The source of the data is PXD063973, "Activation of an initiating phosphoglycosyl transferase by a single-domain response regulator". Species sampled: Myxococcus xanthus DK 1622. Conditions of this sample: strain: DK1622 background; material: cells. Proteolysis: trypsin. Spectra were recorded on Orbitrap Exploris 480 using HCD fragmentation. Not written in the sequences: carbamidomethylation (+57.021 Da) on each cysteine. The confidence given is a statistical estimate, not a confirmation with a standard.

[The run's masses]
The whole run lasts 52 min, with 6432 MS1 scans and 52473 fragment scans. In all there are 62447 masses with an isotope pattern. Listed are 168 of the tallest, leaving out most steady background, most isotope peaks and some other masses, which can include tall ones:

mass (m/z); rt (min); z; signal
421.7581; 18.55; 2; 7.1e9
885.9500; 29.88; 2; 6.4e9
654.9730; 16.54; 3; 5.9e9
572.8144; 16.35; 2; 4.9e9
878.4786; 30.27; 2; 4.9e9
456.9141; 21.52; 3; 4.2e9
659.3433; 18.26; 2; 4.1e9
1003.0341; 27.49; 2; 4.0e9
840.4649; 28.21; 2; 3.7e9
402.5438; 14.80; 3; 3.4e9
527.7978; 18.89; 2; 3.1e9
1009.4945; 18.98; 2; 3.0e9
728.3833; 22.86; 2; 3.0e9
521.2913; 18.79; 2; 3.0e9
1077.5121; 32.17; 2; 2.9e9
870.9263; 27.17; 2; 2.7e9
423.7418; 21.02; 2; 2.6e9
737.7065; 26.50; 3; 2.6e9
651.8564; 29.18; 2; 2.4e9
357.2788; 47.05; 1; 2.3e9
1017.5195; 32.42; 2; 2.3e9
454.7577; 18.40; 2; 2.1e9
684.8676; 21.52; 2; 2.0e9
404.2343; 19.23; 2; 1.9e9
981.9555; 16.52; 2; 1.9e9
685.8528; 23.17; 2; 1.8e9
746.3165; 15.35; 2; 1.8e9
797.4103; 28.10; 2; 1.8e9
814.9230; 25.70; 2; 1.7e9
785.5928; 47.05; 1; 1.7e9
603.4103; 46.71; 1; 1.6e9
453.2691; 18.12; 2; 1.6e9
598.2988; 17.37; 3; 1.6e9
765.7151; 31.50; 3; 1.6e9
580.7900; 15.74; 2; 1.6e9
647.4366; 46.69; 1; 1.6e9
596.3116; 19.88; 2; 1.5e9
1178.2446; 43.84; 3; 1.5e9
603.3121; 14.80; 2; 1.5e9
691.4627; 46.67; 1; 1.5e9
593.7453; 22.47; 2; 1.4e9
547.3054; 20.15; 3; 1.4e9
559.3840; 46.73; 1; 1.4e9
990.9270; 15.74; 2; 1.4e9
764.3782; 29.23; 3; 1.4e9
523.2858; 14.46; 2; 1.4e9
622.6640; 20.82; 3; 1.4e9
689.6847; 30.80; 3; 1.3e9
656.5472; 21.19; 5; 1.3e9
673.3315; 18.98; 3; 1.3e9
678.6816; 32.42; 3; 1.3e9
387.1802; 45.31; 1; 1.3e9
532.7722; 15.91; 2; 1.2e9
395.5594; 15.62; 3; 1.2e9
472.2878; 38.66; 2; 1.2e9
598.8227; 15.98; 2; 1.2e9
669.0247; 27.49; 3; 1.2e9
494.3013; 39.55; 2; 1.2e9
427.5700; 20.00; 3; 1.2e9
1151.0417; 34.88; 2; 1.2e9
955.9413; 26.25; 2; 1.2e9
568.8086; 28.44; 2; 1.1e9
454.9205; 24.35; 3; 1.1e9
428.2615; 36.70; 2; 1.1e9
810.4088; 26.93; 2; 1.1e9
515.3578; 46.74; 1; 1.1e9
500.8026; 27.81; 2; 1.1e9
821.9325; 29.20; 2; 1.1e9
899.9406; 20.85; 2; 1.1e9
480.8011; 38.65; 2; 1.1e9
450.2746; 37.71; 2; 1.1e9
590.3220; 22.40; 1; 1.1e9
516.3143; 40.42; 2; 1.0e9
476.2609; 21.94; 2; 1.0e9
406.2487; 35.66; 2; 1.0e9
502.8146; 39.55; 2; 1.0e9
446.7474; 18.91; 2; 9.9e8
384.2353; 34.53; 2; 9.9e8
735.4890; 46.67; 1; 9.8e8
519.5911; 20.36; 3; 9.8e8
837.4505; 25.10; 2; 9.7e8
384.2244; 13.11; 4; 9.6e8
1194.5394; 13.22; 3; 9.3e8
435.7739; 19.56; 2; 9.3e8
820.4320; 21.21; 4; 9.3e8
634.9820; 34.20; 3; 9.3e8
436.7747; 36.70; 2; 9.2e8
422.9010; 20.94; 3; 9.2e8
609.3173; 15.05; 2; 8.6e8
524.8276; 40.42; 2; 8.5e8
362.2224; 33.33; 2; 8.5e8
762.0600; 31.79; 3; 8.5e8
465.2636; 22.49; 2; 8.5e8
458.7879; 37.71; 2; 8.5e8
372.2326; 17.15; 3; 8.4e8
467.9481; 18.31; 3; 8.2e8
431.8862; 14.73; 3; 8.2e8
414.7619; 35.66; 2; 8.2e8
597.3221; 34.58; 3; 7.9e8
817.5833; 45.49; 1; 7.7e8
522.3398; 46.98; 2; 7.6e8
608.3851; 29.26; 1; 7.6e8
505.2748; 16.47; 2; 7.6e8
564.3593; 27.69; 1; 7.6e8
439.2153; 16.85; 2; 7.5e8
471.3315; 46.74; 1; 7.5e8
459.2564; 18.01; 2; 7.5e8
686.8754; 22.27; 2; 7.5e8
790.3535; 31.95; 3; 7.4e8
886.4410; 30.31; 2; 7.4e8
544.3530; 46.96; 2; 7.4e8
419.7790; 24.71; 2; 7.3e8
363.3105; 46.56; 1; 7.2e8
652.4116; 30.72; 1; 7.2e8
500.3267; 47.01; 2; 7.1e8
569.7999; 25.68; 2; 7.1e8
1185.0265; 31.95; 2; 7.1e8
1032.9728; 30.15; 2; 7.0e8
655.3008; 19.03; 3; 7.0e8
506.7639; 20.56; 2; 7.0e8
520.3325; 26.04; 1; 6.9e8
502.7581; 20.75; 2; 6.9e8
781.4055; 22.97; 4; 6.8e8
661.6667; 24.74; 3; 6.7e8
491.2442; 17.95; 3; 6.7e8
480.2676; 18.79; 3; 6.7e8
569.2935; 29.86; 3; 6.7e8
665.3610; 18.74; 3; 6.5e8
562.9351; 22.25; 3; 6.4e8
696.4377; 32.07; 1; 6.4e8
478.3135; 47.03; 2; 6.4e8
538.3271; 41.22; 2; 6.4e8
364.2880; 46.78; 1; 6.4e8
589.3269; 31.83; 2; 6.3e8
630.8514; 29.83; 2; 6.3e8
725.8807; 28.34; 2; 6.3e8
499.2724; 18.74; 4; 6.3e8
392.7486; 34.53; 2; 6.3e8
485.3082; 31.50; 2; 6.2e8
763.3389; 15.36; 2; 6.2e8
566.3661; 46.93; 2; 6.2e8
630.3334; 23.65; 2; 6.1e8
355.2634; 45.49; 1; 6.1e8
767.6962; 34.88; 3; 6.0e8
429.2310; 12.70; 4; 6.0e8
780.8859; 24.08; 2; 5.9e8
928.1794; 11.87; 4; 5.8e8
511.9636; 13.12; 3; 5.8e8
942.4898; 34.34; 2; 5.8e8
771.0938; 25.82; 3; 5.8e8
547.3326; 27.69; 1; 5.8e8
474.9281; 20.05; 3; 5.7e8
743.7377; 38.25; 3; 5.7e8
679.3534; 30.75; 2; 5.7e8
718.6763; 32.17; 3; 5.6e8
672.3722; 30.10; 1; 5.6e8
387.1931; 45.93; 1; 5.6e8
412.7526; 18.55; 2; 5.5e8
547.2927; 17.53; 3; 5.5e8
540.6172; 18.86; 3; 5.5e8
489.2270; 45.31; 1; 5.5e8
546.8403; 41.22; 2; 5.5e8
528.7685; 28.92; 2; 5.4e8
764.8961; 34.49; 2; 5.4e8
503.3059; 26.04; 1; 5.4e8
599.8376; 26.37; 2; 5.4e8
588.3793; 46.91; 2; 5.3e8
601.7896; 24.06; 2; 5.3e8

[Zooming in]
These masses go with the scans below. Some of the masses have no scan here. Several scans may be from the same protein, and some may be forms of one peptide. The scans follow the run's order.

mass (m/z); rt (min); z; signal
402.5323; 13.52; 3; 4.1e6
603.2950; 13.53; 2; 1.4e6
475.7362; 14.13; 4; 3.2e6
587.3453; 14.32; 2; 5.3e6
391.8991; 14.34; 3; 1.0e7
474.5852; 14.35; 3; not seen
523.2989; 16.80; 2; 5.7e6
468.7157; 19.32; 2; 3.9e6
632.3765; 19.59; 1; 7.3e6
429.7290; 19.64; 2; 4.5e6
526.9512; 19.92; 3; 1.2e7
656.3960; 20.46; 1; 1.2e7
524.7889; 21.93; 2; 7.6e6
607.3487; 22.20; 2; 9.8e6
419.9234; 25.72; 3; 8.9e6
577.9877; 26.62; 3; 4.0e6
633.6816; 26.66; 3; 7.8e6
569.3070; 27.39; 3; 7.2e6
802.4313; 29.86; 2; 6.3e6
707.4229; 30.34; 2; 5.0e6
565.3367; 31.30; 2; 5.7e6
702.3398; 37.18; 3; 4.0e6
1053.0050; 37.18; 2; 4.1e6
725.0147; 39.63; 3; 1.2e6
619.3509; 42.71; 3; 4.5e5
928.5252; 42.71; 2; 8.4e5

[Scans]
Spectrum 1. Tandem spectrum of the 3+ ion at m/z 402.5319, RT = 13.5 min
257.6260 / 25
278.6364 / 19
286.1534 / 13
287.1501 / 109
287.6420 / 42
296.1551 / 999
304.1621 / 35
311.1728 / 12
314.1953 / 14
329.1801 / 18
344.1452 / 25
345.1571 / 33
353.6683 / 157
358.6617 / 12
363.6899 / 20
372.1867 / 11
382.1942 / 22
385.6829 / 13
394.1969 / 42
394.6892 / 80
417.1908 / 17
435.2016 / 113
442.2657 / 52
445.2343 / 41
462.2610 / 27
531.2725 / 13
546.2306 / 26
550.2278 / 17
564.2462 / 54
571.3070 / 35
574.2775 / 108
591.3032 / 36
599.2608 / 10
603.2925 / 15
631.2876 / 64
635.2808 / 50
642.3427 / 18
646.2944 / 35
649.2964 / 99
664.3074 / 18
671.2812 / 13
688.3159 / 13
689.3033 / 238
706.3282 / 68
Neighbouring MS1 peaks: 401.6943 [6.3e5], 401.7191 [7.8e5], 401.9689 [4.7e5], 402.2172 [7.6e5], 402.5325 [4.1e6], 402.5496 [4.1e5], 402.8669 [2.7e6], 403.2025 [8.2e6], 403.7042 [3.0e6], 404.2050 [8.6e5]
Proposed peptide: KAELEAEMER (confidence 0.99)
From: Kinetoplast-associated protein (MXAN_2297, Q1DA05)
Ions assigned:
b5++ 286.1534
y2 304.1621
b3-H2O 311.1728
b3 329.1801
y3-H2O 417.1908
y3 435.2016
b4 442.2657
y4-H2O 546.2306
y4 564.2462
b5 571.3070
p++ 603.2925
y5 635.2808
b6 642.3427

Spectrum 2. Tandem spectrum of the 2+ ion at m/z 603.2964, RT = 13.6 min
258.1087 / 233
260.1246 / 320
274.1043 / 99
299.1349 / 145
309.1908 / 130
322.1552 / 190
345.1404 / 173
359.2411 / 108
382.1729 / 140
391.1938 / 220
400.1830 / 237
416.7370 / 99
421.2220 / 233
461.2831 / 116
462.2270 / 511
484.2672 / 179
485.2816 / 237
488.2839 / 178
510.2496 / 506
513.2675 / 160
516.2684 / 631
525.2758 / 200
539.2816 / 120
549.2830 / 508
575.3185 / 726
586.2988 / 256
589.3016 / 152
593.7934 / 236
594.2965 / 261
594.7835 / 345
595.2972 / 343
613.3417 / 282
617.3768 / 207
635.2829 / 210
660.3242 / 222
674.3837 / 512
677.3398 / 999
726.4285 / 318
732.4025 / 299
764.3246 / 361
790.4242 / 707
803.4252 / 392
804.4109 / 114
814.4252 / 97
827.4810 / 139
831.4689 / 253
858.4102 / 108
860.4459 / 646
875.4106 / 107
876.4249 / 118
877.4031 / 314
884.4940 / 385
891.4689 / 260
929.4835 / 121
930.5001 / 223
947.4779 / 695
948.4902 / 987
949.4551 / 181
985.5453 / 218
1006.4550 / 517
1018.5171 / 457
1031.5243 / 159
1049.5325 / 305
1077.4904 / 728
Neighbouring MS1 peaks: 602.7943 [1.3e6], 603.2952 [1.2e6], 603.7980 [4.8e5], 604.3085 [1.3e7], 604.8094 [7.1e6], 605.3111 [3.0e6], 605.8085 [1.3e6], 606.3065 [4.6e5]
Proposed peptide: KAELEAEMER (confidence 0.90)
From: Kinetoplast-associated protein (MXAN_2297, Q1DA05)
Ions assigned:
p-H2O++ 594.2965
p-NH3++ 594.7835
y5 635.2829
y6 764.3246
y7 877.4031
y8 1006.4550
y9 1077.4904
Probably mixed in: GEASGEVLASER/2 at m/z 602.79, with b3 258.1087, b4 345.1404, y3 391.1938, y5 575.3185, y6 674.3837, y7 803.4252, y8 860.4459, y9 947.4779, y10 1018.5171

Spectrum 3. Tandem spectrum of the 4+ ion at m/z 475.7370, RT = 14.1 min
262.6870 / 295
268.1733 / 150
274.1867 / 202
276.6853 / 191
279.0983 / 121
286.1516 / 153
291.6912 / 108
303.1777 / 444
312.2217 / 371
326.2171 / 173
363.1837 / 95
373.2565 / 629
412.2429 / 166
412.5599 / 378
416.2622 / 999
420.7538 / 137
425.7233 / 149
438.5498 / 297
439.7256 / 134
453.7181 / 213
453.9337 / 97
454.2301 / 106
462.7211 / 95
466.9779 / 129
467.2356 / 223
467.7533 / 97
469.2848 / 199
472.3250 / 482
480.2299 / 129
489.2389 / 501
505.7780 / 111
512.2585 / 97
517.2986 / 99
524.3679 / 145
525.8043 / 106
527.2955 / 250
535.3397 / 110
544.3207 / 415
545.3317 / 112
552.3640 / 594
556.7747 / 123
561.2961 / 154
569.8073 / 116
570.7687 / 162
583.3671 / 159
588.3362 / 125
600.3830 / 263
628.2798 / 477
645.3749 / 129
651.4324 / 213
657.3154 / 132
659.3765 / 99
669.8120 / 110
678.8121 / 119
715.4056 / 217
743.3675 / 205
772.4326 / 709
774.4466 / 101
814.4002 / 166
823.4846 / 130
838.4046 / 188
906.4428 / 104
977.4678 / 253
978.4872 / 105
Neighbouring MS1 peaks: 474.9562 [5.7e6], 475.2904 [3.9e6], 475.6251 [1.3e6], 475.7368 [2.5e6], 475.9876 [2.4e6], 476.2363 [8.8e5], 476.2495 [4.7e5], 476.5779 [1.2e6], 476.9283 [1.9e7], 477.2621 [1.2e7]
Proposed peptide: KRAEEEYAYDTQLQR (confidence 0.99)
From: Kinetoplast-associated protein (MXAN_2297, Q1DA05)
Ions assigned:
b2-NH3 268.1733
y2-NH3 286.1516
y2 303.1777
b6-H2O++ 363.1837
y3 416.2622
b7++ 453.7181
b8-H2O++ 480.2299
b8++ 489.2389
y4-NH3 527.2955
y4 544.3207
b9++ 570.7687
b10++ 628.2798
y5 645.3749
b11-H2O++ 669.8120
b11++ 678.8121
b6 743.3675
b7 906.4428
b8 977.4678
Probably mixed in: KRPAVVGDQVVVR/3 at m/z 474.96, with y2 274.1867, y3 373.2565, y4 472.3250, b5 552.3640, y5 600.3830, b6 651.4324, y6 715.4056, y7 772.4326, b8 823.4846

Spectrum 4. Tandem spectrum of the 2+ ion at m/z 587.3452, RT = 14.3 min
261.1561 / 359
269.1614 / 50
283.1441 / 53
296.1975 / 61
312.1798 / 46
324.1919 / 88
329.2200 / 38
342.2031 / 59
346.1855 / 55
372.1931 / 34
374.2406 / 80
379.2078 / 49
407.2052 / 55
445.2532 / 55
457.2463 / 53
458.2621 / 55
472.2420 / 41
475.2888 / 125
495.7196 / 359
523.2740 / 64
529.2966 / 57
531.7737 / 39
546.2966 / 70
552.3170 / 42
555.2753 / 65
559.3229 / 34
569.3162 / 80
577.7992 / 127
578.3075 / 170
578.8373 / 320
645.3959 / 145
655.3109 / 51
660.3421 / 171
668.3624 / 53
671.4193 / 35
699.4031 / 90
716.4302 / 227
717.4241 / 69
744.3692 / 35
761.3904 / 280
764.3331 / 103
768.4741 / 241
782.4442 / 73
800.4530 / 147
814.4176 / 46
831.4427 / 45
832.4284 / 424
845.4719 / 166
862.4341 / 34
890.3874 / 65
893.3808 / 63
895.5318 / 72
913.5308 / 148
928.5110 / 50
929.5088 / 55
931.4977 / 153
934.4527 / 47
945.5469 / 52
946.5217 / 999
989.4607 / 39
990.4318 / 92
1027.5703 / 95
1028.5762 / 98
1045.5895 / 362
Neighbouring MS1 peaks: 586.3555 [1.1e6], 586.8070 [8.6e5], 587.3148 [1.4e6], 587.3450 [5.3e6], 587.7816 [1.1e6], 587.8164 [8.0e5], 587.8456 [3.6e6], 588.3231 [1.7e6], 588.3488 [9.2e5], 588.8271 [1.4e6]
Proposed peptide: KVTEAGLTINK (confidence 0.99)
From: Kinetoplast-associated protein (MXAN_2297, Q1DA05)
Ions assigned:
y2 261.1561
b3 329.2200
y3 374.2406
b4 458.2621
y4 475.2888
b5 529.2966
p-NH3++ 578.8373
y6 645.3959
b7 699.4031
y7 716.4302
b8-H2O 782.4442
b8 800.4530
y8 845.4719
b9-H2O 895.5318
b9 913.5308
y9-H2O 928.5110
y9-H2O isotope 929.5088
y9 946.5217
b10 1027.5703
b10 isotope 1028.5762
y10 1045.5895

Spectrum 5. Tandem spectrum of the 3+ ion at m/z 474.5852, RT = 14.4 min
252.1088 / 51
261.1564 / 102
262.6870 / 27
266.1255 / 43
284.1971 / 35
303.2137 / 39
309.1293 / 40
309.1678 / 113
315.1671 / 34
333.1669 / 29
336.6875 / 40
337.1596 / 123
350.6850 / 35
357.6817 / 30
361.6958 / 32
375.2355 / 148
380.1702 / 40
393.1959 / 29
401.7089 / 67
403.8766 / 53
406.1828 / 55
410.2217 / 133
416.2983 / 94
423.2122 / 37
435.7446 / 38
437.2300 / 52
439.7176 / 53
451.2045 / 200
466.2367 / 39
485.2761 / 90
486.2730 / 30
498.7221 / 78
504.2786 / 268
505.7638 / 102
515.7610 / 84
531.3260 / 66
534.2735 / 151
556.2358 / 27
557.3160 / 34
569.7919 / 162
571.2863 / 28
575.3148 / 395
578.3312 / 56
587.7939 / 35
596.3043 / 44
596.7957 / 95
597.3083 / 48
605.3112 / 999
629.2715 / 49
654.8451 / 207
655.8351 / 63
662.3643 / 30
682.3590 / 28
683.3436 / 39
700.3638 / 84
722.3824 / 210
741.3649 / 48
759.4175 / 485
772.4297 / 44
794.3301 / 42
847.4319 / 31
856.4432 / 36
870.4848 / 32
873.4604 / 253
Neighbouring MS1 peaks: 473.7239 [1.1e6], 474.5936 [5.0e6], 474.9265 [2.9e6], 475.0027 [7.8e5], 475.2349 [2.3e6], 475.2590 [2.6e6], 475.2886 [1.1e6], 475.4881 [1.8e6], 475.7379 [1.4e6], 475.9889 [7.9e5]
Proposed peptide: KKEQDAFAESLR (confidence 0.90)
From: Kinetoplast-associated protein (MXAN_2297, Q1DA05)
Ions assigned:
b5++ 315.1671
b6++ 350.6850
y6++ 361.6958
y3 375.2355
y4-H2O 486.2730
y4 504.2786
y5 575.3148
b6-H2O 682.3590
b6-NH3 683.3436
b6 700.3638
y6 722.3824
b7 847.4319
Probably mixed in: LVAAGHNPMDIKR/3 at m/z 474.59, with b3 284.1971, y2 303.2137, y3 416.2983, y4 531.3260, y5 662.3643, y6 759.4175, y7 873.4604

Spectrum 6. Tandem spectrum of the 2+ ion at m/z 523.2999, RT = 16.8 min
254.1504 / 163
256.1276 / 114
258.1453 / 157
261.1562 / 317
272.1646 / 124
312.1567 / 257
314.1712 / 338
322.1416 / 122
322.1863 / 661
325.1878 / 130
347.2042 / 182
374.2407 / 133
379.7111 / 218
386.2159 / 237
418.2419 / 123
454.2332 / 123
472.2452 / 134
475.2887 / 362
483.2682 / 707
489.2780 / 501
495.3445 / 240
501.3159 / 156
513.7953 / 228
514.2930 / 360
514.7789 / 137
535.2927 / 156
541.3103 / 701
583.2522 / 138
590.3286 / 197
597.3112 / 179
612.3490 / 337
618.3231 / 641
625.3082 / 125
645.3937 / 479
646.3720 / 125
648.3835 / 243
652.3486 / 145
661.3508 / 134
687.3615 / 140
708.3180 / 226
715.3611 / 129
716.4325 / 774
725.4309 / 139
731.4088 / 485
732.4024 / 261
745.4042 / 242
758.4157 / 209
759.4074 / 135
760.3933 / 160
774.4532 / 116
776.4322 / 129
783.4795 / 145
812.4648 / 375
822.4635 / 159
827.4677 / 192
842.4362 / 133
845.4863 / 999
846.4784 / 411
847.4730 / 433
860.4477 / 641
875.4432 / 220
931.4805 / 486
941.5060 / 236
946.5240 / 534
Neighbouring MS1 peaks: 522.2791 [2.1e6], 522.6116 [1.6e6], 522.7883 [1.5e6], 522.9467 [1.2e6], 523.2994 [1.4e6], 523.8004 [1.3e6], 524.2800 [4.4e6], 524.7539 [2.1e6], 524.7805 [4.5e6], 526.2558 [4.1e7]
Relative to scan 4, this peptide measures about 128.09 Da lighter. Recurring here: that scan's y2, y3, y4, y6, y7 and y9.
Proposed peptide: VTEAGLTINK (confidence 0.99)
From: Kinetoplast-associated protein (MXAN_2297, Q1DA05)
Ions assigned:
y2 261.1562
b3-H2O 312.1567
y3 374.2407
y4 475.2887
p-H2O++ 514.2930
y6 645.3937
y7 716.4325
y8-H2O 827.4677
y9 946.5240
Probably mixed in: IAELEAATAR/2 at m/z 522.79, with b3 314.1712, y3 347.2042, y4 418.2419, y5 489.2780, y6 618.3231, y7 731.4088, y8 860.4477, y9 931.4805

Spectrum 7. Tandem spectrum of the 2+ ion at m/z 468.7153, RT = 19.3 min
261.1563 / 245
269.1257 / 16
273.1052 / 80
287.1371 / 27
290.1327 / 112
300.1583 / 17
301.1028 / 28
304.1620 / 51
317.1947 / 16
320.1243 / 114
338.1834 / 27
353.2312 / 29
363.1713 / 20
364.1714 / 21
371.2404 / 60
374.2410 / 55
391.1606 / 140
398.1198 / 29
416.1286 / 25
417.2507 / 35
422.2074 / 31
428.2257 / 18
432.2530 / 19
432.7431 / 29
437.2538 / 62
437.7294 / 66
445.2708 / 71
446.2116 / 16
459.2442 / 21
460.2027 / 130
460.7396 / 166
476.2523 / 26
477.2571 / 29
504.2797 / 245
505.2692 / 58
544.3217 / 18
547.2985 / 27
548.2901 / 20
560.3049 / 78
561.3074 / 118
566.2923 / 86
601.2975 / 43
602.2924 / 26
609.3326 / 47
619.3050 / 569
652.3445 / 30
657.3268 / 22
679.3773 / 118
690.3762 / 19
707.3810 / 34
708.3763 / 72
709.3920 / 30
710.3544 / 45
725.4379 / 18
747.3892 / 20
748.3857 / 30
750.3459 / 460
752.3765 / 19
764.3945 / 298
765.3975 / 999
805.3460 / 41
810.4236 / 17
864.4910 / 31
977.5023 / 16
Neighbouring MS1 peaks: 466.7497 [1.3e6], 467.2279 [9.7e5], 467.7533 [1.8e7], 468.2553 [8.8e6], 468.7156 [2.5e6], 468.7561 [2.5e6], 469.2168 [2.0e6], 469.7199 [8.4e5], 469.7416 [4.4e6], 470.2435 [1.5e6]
Proposed peptide: WMDSIER (confidence 0.99)
From: Uncharacterized protein (MXAN_6649, Q1CXV7)
Ions assigned:
y2-NH3 287.1371
a2 290.1327
y2 304.1620
y3 417.2507
p-NH3++ 460.2027
y4 504.2797
y5-H2O 601.2975
y5 619.3050
y6 750.3459

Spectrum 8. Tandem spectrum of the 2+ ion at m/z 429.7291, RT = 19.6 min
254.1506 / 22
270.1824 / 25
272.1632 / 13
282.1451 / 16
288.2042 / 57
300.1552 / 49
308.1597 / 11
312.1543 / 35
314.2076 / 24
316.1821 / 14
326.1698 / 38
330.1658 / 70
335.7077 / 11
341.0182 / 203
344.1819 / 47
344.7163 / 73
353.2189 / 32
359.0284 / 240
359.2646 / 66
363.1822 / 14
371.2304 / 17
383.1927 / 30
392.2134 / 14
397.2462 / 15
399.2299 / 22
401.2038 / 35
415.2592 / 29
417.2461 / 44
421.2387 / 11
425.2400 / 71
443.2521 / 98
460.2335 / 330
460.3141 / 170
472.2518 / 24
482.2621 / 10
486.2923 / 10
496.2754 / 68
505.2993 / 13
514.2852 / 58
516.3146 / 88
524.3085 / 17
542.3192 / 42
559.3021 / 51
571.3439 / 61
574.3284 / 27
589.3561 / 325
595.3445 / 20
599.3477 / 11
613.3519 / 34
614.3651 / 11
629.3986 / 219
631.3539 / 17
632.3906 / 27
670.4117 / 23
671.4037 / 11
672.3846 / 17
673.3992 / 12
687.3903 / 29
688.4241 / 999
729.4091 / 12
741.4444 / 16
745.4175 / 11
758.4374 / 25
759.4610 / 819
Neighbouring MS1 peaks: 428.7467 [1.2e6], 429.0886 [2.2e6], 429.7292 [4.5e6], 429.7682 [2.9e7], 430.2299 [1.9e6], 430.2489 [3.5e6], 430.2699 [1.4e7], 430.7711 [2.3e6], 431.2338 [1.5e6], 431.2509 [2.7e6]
Proposed peptide: EGLVPMGR (confidence 0.90)
From: Uncharacterized protein (MXAN_6649, Q1CXV7)
Ions assigned:
a3 272.1632
b3-H2O 282.1451
b3 300.1552
y3 363.1822
a4 371.2304
b4 399.2299
y4 460.2335
b5 496.2754
y5 559.3021
y6 672.3846
y7 729.4091
Probably mixed in: VAVETLVK/2 at m/z 429.77, with b3 270.1824, y3 359.2646, y4 460.3141, y5 589.3561, b6 613.3519, y6 688.4241, y7 759.4610

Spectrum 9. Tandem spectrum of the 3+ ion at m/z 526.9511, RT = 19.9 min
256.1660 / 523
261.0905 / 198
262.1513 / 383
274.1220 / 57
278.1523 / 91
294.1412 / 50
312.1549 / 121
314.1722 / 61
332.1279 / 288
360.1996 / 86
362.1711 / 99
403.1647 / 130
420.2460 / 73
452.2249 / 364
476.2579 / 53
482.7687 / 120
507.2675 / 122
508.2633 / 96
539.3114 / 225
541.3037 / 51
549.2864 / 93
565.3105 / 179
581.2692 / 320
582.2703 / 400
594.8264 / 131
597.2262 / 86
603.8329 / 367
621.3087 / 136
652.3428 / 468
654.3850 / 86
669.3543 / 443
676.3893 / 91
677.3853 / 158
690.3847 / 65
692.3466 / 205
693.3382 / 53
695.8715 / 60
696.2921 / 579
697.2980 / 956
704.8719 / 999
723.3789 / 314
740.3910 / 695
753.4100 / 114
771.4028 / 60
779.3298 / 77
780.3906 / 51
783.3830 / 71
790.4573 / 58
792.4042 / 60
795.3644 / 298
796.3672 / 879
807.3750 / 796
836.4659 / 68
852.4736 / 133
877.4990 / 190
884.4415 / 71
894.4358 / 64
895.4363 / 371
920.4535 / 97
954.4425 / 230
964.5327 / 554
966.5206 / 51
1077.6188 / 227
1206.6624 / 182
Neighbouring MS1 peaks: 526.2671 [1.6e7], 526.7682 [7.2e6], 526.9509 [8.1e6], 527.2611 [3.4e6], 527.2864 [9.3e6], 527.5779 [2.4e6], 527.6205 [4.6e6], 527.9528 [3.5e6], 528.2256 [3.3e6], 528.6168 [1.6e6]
Proposed peptide: VAAMEISSLKETATK (confidence 0.99)
From: Kinetoplast-associated protein (MXAN_2297, Q1DA05)
Ions assigned:
AAM internal 274.1220
AME internal 332.1279
AAME internal 403.1647
y4 420.2460
y9++ 482.7687
b10-NH3++ 507.2675
y10++ 539.3114
y5 549.2864
y11-H2O++ 594.8264
y11++ 603.8329
y12++ 669.3543
y6 677.3853
y13-H2O++ 695.8715
y13++ 704.8719
y14++ 740.3910
y8 877.4990
y9 964.5327
y10 1077.6188
y11 1206.6624
Probably mixed in: GVVVDGFDSR/2 at m/z 525.76, with b3 256.1660, y2 262.1513, y5 581.2692, y6 696.2921, y7 795.3644, y8 894.4358

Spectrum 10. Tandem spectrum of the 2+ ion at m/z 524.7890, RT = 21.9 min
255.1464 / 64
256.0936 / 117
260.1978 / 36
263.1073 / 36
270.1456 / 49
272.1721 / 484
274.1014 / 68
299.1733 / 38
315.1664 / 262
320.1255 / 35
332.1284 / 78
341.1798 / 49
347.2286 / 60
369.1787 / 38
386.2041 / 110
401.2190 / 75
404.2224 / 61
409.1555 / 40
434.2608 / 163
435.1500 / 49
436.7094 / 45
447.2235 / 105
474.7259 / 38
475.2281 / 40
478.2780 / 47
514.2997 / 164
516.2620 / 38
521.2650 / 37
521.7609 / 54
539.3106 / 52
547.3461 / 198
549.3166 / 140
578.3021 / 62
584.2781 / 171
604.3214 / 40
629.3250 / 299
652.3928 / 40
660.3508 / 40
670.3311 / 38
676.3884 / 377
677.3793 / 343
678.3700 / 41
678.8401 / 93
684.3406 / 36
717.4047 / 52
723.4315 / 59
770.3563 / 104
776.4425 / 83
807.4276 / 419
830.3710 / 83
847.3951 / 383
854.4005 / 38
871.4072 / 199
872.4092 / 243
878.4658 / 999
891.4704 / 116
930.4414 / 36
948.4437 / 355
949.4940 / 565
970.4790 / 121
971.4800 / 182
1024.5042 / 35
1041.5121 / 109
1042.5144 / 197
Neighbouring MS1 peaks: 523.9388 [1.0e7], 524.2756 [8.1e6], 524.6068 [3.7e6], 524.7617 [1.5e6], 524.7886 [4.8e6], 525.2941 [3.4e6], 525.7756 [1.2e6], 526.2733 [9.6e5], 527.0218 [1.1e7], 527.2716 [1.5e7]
Compared with scan 9, this peptide measures about 530.27 Da lighter. Shifted by that mass, divided by the ion's charge: that scan's y8 to 347.2286 (y3 here), y9 to 434.2608 (y4 here), y10 to 547.3461 (y5 here), y11 to 676.3884 (y6 here), y12++ to 404.2224 (y7++ here).
Proposed peptide: VAAMEISSLK (confidence 0.99)
From: Kinetoplast-associated protein (MXAN_2297, Q1DA05)
Ions assigned:
y2 260.1978
AME internal 332.1284
y3 347.2286
y7++ 404.2224
y4 434.2608
y5 547.3461
y6 676.3884
b7-H2O 684.3406
y7 807.4276
y8 878.4658
y9 949.4940
Probably mixed in: TLSNLAVTWHNEGK/3 at m/z 523.94, with y4 447.2235, y5 584.2781, y6 770.3563, y7 871.4072, y8 970.4790, y9 1041.5121

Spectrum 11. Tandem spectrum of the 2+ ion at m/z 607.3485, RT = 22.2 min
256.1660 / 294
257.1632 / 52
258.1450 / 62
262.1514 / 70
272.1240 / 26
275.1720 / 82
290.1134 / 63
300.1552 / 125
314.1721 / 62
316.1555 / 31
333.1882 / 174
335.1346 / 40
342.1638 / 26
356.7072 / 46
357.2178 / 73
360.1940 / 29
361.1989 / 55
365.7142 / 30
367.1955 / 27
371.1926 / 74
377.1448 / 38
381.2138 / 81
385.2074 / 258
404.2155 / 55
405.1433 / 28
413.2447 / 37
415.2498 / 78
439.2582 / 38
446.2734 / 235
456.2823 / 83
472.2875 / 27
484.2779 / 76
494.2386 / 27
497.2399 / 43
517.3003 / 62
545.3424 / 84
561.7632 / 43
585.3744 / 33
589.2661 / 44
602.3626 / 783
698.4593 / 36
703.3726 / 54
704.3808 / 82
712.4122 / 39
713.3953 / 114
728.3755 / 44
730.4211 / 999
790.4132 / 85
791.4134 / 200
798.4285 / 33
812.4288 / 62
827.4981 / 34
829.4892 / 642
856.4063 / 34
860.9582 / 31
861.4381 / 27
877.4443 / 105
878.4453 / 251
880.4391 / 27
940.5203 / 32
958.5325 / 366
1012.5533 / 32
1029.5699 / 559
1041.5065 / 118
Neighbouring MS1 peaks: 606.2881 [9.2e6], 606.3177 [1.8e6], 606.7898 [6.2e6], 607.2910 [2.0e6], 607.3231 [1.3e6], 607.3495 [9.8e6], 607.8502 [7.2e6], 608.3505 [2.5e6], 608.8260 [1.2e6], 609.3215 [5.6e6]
Proposed peptide: ALAEVQGVIASR (confidence 0.99)
From: Kinetoplast-associated protein (MXAN_2297, Q1DA05)
Ions assigned:
b3 256.1660
y2 262.1514
AEV internal 300.1552
LAE internal 314.1721
y3 333.1882
y7-H2O++ 356.7072
y7++ 365.7142
b4-H2O 367.1955
b4 385.2074
y8++ 415.2498
y4 446.2734
a5 456.2823
b5 484.2779
y5 545.3424
y6 602.3626
y7-H2O 712.4122
y7-NH3 713.3953
y7 730.4211
y8 829.4892
y9-H2O 940.5203
y9 958.5325
y10 1029.5699
Probably mixed in: GNYSSWLEQK/2 at m/z 606.29, with y2 275.1720, b3 335.1346, y3 404.2155, y4 517.3003, y6 790.4132, y7 877.4443

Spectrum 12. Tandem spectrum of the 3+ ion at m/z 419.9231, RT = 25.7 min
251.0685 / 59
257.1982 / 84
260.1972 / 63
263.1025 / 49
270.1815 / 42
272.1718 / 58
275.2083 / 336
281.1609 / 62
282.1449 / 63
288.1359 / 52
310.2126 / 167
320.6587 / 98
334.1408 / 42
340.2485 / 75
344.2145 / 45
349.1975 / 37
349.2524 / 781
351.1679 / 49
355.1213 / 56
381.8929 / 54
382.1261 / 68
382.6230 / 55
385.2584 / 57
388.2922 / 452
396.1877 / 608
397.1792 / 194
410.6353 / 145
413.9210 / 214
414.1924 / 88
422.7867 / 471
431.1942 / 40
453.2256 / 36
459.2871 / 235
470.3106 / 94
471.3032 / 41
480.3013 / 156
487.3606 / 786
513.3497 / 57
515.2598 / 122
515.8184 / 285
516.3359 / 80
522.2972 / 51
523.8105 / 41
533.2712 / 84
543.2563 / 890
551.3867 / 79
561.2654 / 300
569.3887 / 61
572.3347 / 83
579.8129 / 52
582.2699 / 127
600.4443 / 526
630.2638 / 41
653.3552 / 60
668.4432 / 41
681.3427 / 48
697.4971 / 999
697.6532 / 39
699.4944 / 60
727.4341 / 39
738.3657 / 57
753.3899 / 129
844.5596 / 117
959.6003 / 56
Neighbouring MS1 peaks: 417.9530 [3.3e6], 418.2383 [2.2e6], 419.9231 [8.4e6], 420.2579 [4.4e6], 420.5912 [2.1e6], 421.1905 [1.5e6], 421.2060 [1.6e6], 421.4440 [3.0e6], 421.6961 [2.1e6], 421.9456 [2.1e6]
Proposed peptide: QVADFPLVLKK (confidence 0.99)
From: Kinetoplast-associated protein (MXAN_2297, Q1DA05)
Ions assigned:
y2-H2O 257.1982
DF internal 263.1025
y2 275.2083
b3-H2O 281.1609
b3-NH3 282.1449
PLV internal 310.2126
ADF internal 334.1408
y9+++ 344.2145
y6++ 349.2524
y3 388.2922
b4-H2O 396.1877
p-H2O+++ 413.9210
y7++ 422.7867
ADFP internal 431.1942
y8++ 480.3013
y4 487.3606
y9++ 515.8184
a5 533.2712
b5-H2O 543.2563
b5 561.2654
y5 600.4443
y6 697.4971
b7-H2O 753.3899
y7 844.5596
y8 959.6003

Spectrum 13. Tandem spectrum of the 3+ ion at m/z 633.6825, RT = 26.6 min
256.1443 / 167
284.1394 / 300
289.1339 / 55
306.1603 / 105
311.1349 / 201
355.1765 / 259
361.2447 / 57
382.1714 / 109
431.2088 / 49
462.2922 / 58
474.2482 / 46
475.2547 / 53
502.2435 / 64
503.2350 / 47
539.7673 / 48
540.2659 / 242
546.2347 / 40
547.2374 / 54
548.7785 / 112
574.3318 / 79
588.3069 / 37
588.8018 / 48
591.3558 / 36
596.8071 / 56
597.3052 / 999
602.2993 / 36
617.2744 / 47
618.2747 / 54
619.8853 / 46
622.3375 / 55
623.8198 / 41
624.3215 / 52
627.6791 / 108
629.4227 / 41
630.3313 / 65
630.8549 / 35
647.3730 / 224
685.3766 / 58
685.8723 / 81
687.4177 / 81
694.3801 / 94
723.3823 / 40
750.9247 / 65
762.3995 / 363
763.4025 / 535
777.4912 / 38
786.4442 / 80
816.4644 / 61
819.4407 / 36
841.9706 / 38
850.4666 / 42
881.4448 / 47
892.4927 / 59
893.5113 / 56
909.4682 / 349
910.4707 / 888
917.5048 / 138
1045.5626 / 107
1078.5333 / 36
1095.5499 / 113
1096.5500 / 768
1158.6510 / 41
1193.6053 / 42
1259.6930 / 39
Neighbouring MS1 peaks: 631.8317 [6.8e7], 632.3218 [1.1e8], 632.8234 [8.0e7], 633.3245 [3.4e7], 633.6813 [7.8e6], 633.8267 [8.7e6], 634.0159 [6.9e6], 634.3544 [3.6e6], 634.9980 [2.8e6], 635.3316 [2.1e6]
Proposed peptide: QAQALQTLQTELAEAKR (confidence 0.99)
From: Kinetoplast-associated protein (MXAN_2297, Q1DA05)
Ions assigned:
b3-NH3 311.1349
b4-NH3 382.1714
y5 574.3318
b6-H2O 622.3375
p-H2O+++ 627.6791
y12-H2O++ 685.3766
y12-NH3++ 685.8723
y6 687.4177
y12++ 694.3801
b7-H2O 723.3823
y13++ 750.9247
y14++ 786.4442
y7 816.4644
y15-NH3++ 841.9706
y15++ 850.4666
y8 917.5048
y9 1045.5626
y10 1158.6510
y11 1259.6930
Probably mixed in: APWFDGGATLTK/2 at m/z 632.32, with b3 355.1765, y3 361.2447, y4 462.2922, b4 502.2435, b5 617.2744, y7 647.3730, y8 762.3995, y9 909.4682, y10 1095.5499

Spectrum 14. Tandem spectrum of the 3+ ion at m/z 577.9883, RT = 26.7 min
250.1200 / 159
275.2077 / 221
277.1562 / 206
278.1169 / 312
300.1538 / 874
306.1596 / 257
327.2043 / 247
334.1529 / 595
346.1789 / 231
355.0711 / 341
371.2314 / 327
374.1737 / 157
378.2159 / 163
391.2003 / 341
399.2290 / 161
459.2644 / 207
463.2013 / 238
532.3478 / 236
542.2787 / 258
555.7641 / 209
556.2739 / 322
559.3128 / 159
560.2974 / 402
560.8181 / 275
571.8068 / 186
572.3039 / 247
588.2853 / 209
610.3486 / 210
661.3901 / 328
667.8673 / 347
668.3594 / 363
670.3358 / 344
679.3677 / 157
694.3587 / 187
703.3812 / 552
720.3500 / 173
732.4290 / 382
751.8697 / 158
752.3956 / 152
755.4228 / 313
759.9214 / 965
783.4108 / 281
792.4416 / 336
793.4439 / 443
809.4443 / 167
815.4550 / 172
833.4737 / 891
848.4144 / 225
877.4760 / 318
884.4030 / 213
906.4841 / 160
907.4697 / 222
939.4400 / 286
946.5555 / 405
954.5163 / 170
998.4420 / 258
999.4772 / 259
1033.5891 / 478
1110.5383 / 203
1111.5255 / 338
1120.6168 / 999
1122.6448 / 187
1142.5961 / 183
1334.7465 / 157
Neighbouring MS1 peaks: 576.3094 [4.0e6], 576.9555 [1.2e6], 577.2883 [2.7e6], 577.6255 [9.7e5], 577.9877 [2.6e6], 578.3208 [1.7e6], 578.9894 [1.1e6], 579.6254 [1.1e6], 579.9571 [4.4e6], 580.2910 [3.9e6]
Proposed peptide: NVLADVSSLTAESAVKK (confidence 0.99)
From: Kinetoplast-associated protein (MXAN_2297, Q1DA05)
Ions assigned:
y2 275.2077
LAD internal 300.1538
b3 327.2043
y5 532.3478
y11++ 560.8181
p-NH3+++ 572.3039
y12++ 610.3486
y6 661.3901
y13++ 667.8673
y14++ 703.3812
y7 732.4290
y15++ 759.9214
y16++ 809.4443
y8-H2O 815.4550
y8 833.4737
y9 946.5555
y10 1033.5891
y11 1120.6168

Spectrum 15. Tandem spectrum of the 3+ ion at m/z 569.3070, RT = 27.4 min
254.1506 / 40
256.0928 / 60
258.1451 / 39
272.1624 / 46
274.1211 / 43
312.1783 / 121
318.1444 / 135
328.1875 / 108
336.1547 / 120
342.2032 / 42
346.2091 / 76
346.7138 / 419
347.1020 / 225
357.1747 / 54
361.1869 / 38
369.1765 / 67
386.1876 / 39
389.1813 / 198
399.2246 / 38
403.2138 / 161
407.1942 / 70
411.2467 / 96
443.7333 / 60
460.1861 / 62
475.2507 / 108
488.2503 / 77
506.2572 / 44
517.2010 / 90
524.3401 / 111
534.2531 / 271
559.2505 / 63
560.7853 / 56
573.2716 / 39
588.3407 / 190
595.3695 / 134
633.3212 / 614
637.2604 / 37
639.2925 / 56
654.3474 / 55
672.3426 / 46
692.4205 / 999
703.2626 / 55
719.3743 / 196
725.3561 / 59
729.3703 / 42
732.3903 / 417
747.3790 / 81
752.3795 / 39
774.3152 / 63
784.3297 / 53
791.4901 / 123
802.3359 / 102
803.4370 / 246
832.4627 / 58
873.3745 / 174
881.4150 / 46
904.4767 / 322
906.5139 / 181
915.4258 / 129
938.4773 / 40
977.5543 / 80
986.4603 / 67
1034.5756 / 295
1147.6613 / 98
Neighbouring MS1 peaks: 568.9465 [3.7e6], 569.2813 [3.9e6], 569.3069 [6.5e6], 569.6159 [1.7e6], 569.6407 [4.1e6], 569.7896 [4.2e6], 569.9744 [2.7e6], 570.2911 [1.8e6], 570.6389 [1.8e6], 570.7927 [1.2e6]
Proposed peptide: LVDACLGADVPALVHR (confidence 0.99)
From: Uncharacterized protein (MXAN_6649, Q1CXV7)
Ions assigned:
y2 312.1783
b3 328.1875
y6++ 346.7138
DAC internal 347.1020
LGAD internal 357.1747
b4 399.2246
y3 411.2467
DACL internal 460.1861
b5 559.2505
y5 595.3695
y12++ 654.3474
b6 672.3426
y6 692.4205
y14++ 747.3790
y7 791.4901
y8 906.5139
b9 915.4258
y9 977.5543
y10 1034.5756
y11 1147.6613
Probably mixed in: VDHDSTFALMLEAQK/3 at m/z 568.95, with y3 346.2091, y4 475.2507, y6 719.3743, b7 802.3359, y7 832.4627, b8 873.3745, b9 986.4603

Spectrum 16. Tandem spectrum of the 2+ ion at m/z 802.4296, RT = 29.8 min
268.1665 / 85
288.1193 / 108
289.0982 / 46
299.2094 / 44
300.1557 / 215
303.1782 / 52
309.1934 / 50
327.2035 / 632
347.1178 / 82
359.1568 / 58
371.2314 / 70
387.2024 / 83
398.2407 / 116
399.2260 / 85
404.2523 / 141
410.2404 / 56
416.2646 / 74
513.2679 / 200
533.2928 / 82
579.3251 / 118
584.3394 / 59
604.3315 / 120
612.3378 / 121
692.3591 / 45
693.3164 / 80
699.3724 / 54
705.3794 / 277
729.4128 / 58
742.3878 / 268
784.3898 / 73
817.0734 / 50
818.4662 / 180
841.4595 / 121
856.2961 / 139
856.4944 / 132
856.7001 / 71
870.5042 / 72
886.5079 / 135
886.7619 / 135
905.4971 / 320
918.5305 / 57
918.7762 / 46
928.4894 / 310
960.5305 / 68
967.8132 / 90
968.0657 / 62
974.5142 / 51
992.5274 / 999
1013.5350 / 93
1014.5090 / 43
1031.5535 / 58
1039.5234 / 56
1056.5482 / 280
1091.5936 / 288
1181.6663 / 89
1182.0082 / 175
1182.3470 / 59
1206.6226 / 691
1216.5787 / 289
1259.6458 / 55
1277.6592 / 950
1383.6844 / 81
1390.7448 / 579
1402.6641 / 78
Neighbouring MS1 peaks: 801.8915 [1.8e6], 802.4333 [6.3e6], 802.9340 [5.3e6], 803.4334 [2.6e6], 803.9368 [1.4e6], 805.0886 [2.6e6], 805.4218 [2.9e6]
Compared with scan 14, the neutral mass is about 128.10 Da lighter. The peaks in common include scan 14's b3. Shifted by that mass: that scan's y5 to 404.2523 (y4 here), y6 to 533.2928 (y5 here), y7 to 604.3315 (y6 here), y8 to 705.3794 (y7 here), y9 to 818.4662 (y8 here).
Proposed peptide: NVLADVSSLTAESAVK (confidence 0.99)
From: Kinetoplast-associated protein (MXAN_2297, Q1DA05)
Ions assigned:
AES internal 288.1193
a3 299.2094
LAD internal 300.1557
b3-H2O 309.1934
b3 327.2035
AESA internal 359.1568
b4 398.2407
VLAD internal 399.2260
y4 404.2523
b5 513.2679
y5 533.2928
a6 584.3394
y6 604.3315
b6 612.3378
b7 699.3724
y7 705.3794
y8 818.4662
y9 905.4971
y10-H2O 974.5142
y10 992.5274
y11 1091.5936
y12 1206.6226
y13-H2O 1259.6458
y13 1277.6592
y14 1390.7448

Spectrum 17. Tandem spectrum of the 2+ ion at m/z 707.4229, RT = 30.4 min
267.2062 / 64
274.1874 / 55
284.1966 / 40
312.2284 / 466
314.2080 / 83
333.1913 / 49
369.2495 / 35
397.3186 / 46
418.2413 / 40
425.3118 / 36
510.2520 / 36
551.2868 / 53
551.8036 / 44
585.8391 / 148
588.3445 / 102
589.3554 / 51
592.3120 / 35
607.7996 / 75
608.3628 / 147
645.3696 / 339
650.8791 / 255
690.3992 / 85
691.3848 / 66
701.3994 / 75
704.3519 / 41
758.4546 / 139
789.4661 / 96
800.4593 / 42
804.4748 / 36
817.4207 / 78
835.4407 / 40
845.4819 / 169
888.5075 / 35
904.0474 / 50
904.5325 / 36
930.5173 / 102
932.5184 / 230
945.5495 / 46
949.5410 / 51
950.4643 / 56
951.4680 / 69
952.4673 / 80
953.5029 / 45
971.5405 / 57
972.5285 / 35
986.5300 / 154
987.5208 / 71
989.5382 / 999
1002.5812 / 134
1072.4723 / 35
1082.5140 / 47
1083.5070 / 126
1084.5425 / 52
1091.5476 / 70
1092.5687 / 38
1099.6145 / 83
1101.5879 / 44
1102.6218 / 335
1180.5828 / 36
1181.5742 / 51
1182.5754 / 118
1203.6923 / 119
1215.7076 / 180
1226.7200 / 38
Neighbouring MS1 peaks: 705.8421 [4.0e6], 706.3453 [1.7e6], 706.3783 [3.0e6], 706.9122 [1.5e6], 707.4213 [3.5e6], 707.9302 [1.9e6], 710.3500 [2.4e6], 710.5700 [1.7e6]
Proposed peptide: VVLIGSSLGGLTAAR (confidence 0.99)
From: Esterase (MXAN_7013, Q1CWU7)
Ions assigned:
LIG internal 284.1966
b3 312.2284
a4 397.3186
y4 418.2413
b4 425.3118
y6 588.3445
y13++ 608.3628
y7 645.3696
y8 758.4546
y9 845.4819
y10 932.5184
y11 989.5382
y12 1102.6218
y13 1215.7076
Probably mixed in: TLVLGEVGLAGEVR/2 at m/z 706.91, with y2 274.1874, b3 314.2080, y7 701.3994, y8 800.4593, y10 986.5300, y11 1099.6145

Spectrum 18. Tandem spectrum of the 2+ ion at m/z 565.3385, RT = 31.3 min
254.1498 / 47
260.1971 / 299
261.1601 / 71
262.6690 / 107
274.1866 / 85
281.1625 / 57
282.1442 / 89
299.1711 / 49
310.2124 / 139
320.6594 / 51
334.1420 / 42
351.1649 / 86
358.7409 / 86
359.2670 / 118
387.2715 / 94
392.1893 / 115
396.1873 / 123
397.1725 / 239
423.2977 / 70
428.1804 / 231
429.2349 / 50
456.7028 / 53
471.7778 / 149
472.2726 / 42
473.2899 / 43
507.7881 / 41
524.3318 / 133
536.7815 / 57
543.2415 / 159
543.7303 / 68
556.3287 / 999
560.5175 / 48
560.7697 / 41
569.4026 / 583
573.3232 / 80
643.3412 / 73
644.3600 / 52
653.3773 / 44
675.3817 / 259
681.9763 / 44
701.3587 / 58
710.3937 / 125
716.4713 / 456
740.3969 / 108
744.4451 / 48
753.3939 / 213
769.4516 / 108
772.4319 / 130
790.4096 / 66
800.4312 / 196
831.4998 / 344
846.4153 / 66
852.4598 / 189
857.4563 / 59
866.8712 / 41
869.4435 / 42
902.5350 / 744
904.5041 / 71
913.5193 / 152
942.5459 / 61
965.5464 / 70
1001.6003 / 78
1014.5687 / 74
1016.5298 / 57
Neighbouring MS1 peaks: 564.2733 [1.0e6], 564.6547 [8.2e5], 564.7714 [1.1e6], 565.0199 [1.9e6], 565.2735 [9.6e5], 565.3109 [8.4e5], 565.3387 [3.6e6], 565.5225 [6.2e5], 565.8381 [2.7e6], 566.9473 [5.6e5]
Against scan 12, the neutral mass is about 128.09 Da lighter. Moved by the same mass, divided by the ion's charge: scan 12's y4 to 359.2670 (y3 here), y6 to 569.4026 (y5 here), y7 to 716.4713 (y6 here), y7++ to 358.7409 (y6++ here), y8 to 831.4998 (y7 here).
Proposed peptide: QVADFPLVLK (confidence 0.90)
From: Kinetoplast-associated protein (MXAN_2297, Q1DA05)
Ions assigned:
y2 260.1971
b3-H2O 281.1625
b3-NH3 282.1442
b3 299.1711
PLV internal 310.2124
ADF internal 334.1420
y6++ 358.7409
y3 359.2670
b4-H2O 396.1873
b4-NH3 397.1725
PLVL internal 423.2977
p-H2O++ 556.3287
y5 569.4026
y6 716.4713
b7-H2O 753.3939
y7 831.4998
b8-H2O 852.4598
y8 902.5350
b9-H2O 965.5464
y9 1001.6003

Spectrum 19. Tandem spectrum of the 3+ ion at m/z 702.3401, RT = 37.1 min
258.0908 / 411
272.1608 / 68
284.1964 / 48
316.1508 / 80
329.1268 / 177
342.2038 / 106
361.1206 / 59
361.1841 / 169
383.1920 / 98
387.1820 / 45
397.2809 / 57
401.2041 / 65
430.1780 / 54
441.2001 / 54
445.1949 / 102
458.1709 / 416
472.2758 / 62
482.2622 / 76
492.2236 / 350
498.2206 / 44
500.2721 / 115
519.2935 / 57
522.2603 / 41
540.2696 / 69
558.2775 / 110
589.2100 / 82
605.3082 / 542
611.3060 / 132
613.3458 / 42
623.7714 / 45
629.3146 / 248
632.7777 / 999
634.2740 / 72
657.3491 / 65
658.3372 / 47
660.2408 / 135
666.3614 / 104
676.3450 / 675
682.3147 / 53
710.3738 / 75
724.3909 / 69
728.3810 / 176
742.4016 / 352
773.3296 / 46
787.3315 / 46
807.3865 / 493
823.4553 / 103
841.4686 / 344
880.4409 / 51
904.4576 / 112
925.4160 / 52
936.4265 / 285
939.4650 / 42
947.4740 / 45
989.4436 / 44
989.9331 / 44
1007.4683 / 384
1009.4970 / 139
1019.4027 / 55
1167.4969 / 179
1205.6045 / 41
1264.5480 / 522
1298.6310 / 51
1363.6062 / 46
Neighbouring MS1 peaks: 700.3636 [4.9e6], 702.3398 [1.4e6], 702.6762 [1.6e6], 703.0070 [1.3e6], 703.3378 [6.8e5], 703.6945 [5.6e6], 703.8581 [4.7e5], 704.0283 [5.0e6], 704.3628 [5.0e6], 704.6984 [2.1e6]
Proposed peptide: ALSEVELVPCAEMALMDAR (confidence 0.99)
From: Uncharacterized protein (MXAN_6649, Q1CXV7)
Ions assigned:
PC internal 258.0908
b3 272.1608
SEV internal 316.1508
PCA internal 329.1268
VEL internal 342.2038
CAE internal 361.1206
y3 361.1841
b4-H2O 383.1920
b4 401.2041
SEVE internal 445.1949
PCAE internal 458.1709
a5 472.2758
b5-H2O 482.2622
y4 492.2236
b5 500.2721
PCAEM internal 589.2100
y5 605.3082
b6-H2O 611.3060
y11-H2O++ 623.7714
b6 629.3146
y11++ 632.7777
y6-H2O 658.3372
y6 676.3450
y12++ 682.3147
b7-H2O 724.3909
b7 742.4016
y7 807.3865
b8-H2O 823.4553
b8 841.4686
y8 936.4265
y9 1007.4683
y10 1167.4969
y11 1264.5480
b12 1298.6310
y12 1363.6062

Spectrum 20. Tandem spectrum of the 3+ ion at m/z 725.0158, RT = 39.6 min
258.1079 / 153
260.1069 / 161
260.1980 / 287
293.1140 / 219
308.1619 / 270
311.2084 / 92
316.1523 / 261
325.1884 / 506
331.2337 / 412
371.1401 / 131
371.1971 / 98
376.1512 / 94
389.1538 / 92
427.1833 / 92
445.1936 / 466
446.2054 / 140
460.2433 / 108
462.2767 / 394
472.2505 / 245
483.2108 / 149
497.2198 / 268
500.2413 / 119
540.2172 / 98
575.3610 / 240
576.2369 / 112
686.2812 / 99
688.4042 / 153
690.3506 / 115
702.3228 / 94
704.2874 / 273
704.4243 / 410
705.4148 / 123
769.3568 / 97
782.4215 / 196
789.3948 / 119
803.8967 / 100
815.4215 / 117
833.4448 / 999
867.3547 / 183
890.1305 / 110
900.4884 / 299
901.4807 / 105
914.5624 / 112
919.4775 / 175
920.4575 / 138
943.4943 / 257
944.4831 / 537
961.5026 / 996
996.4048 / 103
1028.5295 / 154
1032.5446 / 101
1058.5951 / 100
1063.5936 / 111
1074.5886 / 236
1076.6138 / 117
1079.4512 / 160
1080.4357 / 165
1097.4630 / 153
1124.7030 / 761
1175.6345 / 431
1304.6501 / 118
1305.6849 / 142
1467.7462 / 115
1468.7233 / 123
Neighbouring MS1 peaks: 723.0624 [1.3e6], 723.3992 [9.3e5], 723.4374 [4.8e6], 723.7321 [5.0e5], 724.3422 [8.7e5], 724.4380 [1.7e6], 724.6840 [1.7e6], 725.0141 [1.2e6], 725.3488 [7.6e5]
Proposed peptide: unidentified

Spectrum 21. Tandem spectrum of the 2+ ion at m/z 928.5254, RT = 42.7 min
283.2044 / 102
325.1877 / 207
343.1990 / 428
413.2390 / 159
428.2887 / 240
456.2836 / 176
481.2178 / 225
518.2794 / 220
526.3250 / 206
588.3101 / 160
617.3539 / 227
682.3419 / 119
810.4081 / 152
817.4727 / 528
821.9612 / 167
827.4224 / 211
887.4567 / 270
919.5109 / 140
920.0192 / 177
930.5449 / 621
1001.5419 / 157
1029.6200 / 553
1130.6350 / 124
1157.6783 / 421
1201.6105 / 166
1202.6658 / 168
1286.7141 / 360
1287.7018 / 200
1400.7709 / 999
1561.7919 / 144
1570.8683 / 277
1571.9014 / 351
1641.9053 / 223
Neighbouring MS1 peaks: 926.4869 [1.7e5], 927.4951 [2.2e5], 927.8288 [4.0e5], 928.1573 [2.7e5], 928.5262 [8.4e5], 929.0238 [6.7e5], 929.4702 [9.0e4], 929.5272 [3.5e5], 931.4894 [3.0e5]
Proposed peptide: TLAGINEQVISLVEELK (confidence 0.99)
From: Kinetoplast-associated protein (MXAN_2297, Q1DA05)
Ions assigned:
b4-H2O 325.1877
b4 343.1990
a5 428.2887
b5 456.2836
y4 518.2794
y5 617.3539
b7-NH3 682.3419
b8-NH3 810.4081
y7 817.4727
b8 827.4224
p-H2O++ 919.5109
p-NH3++ 920.0192
y8 930.5449
y9 1029.6200
y10 1157.6783
y11 1286.7141
y12 1400.7709
y14 1570.8683
y15 1641.9053
Probably mixed in: LAVELPIGSTLQETQAELDALDAQVR/3 at m/z 927.50, with b4 413.2390, b5 526.3250, y5 588.3101, y8 887.4567

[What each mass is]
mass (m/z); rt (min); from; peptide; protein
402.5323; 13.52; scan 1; KAELEAEMER; Kinetoplast-associated protein (Q1DA05)
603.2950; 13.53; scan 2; KAELEAEMER; Kinetoplast-associated protein (Q1DA05)
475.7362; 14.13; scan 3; KRAEEEYAYDTQLQR; Kinetoplast-associated protein (Q1DA05)
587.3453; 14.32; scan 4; KVTEAGLTINK; Kinetoplast-associated protein (Q1DA05)
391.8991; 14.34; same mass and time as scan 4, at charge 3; KVTEAGLTINK; Kinetoplast-associated protein (Q1DA05)
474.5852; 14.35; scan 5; KKEQDAFAESLR; Kinetoplast-associated protein (Q1DA05)
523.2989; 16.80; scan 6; VTEAGLTINK; Kinetoplast-associated protein (Q1DA05)
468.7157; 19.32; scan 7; WMDSIER; Uncharacterized protein (Q1CXV7)
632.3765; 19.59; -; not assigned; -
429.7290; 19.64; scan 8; EGLVPMGR; Uncharacterized protein (Q1CXV7)
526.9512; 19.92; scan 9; VAAMEISSLKETATK; Kinetoplast-associated protein (Q1DA05)
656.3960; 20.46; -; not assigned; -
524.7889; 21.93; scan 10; VAAMEISSLK; Kinetoplast-associated protein (Q1DA05)
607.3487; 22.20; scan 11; ALAEVQGVIASR; Kinetoplast-associated protein (Q1DA05)
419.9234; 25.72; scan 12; QVADFPLVLKK; Kinetoplast-associated protein (Q1DA05)
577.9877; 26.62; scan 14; NVLADVSSLTAESAVKK; Kinetoplast-associated protein (Q1DA05)
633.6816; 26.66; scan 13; QAQALQTLQTELAEAKR; Kinetoplast-associated protein (Q1DA05)
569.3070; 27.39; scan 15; LVDACLGADVPALVHR; Uncharacterized protein (Q1CXV7)
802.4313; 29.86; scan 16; NVLADVSSLTAESAVK; Kinetoplast-associated protein (Q1DA05)
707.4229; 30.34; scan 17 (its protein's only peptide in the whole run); VVLIGSSLGGLTAAR; Esterase (Q1CWU7) (rests on one peptide)
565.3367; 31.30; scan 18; QVADFPLVLK; Kinetoplast-associated protein (Q1DA05)
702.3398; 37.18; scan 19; ALSEVELVPCAEMALMDAR; Uncharacterized protein (Q1CXV7)
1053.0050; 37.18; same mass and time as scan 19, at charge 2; ALSEVELVPCAEMALMDAR; Uncharacterized protein (Q1CXV7)
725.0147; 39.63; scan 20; not assigned; -
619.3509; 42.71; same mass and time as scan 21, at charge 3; TLAGINEQVISLVEELK; Kinetoplast-associated protein (Q1DA05)
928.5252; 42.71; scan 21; TLAGINEQVISLVEELK; Kinetoplast-associated protein (Q1DA05)

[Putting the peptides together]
- Scans 1, 2, 3, 4, 5, 6, 9, 10, 11, 12, 13, 14, 16, 18 and 21: 14 peptides of Kinetoplast-associated protein (MXAN_2297, Q1DA05). These scans cover residues 52-95, 132-141, 169-195, 232-242, 276-307 and 325-336 of its 342 residues.
- Scans 7, 8, 15 and 19: 4 peptides of Uncharacterized protein (MXAN_6649, Q1CXV7). These scans cover residues 10-28, 30-45 and 77-91 of its 129 residues.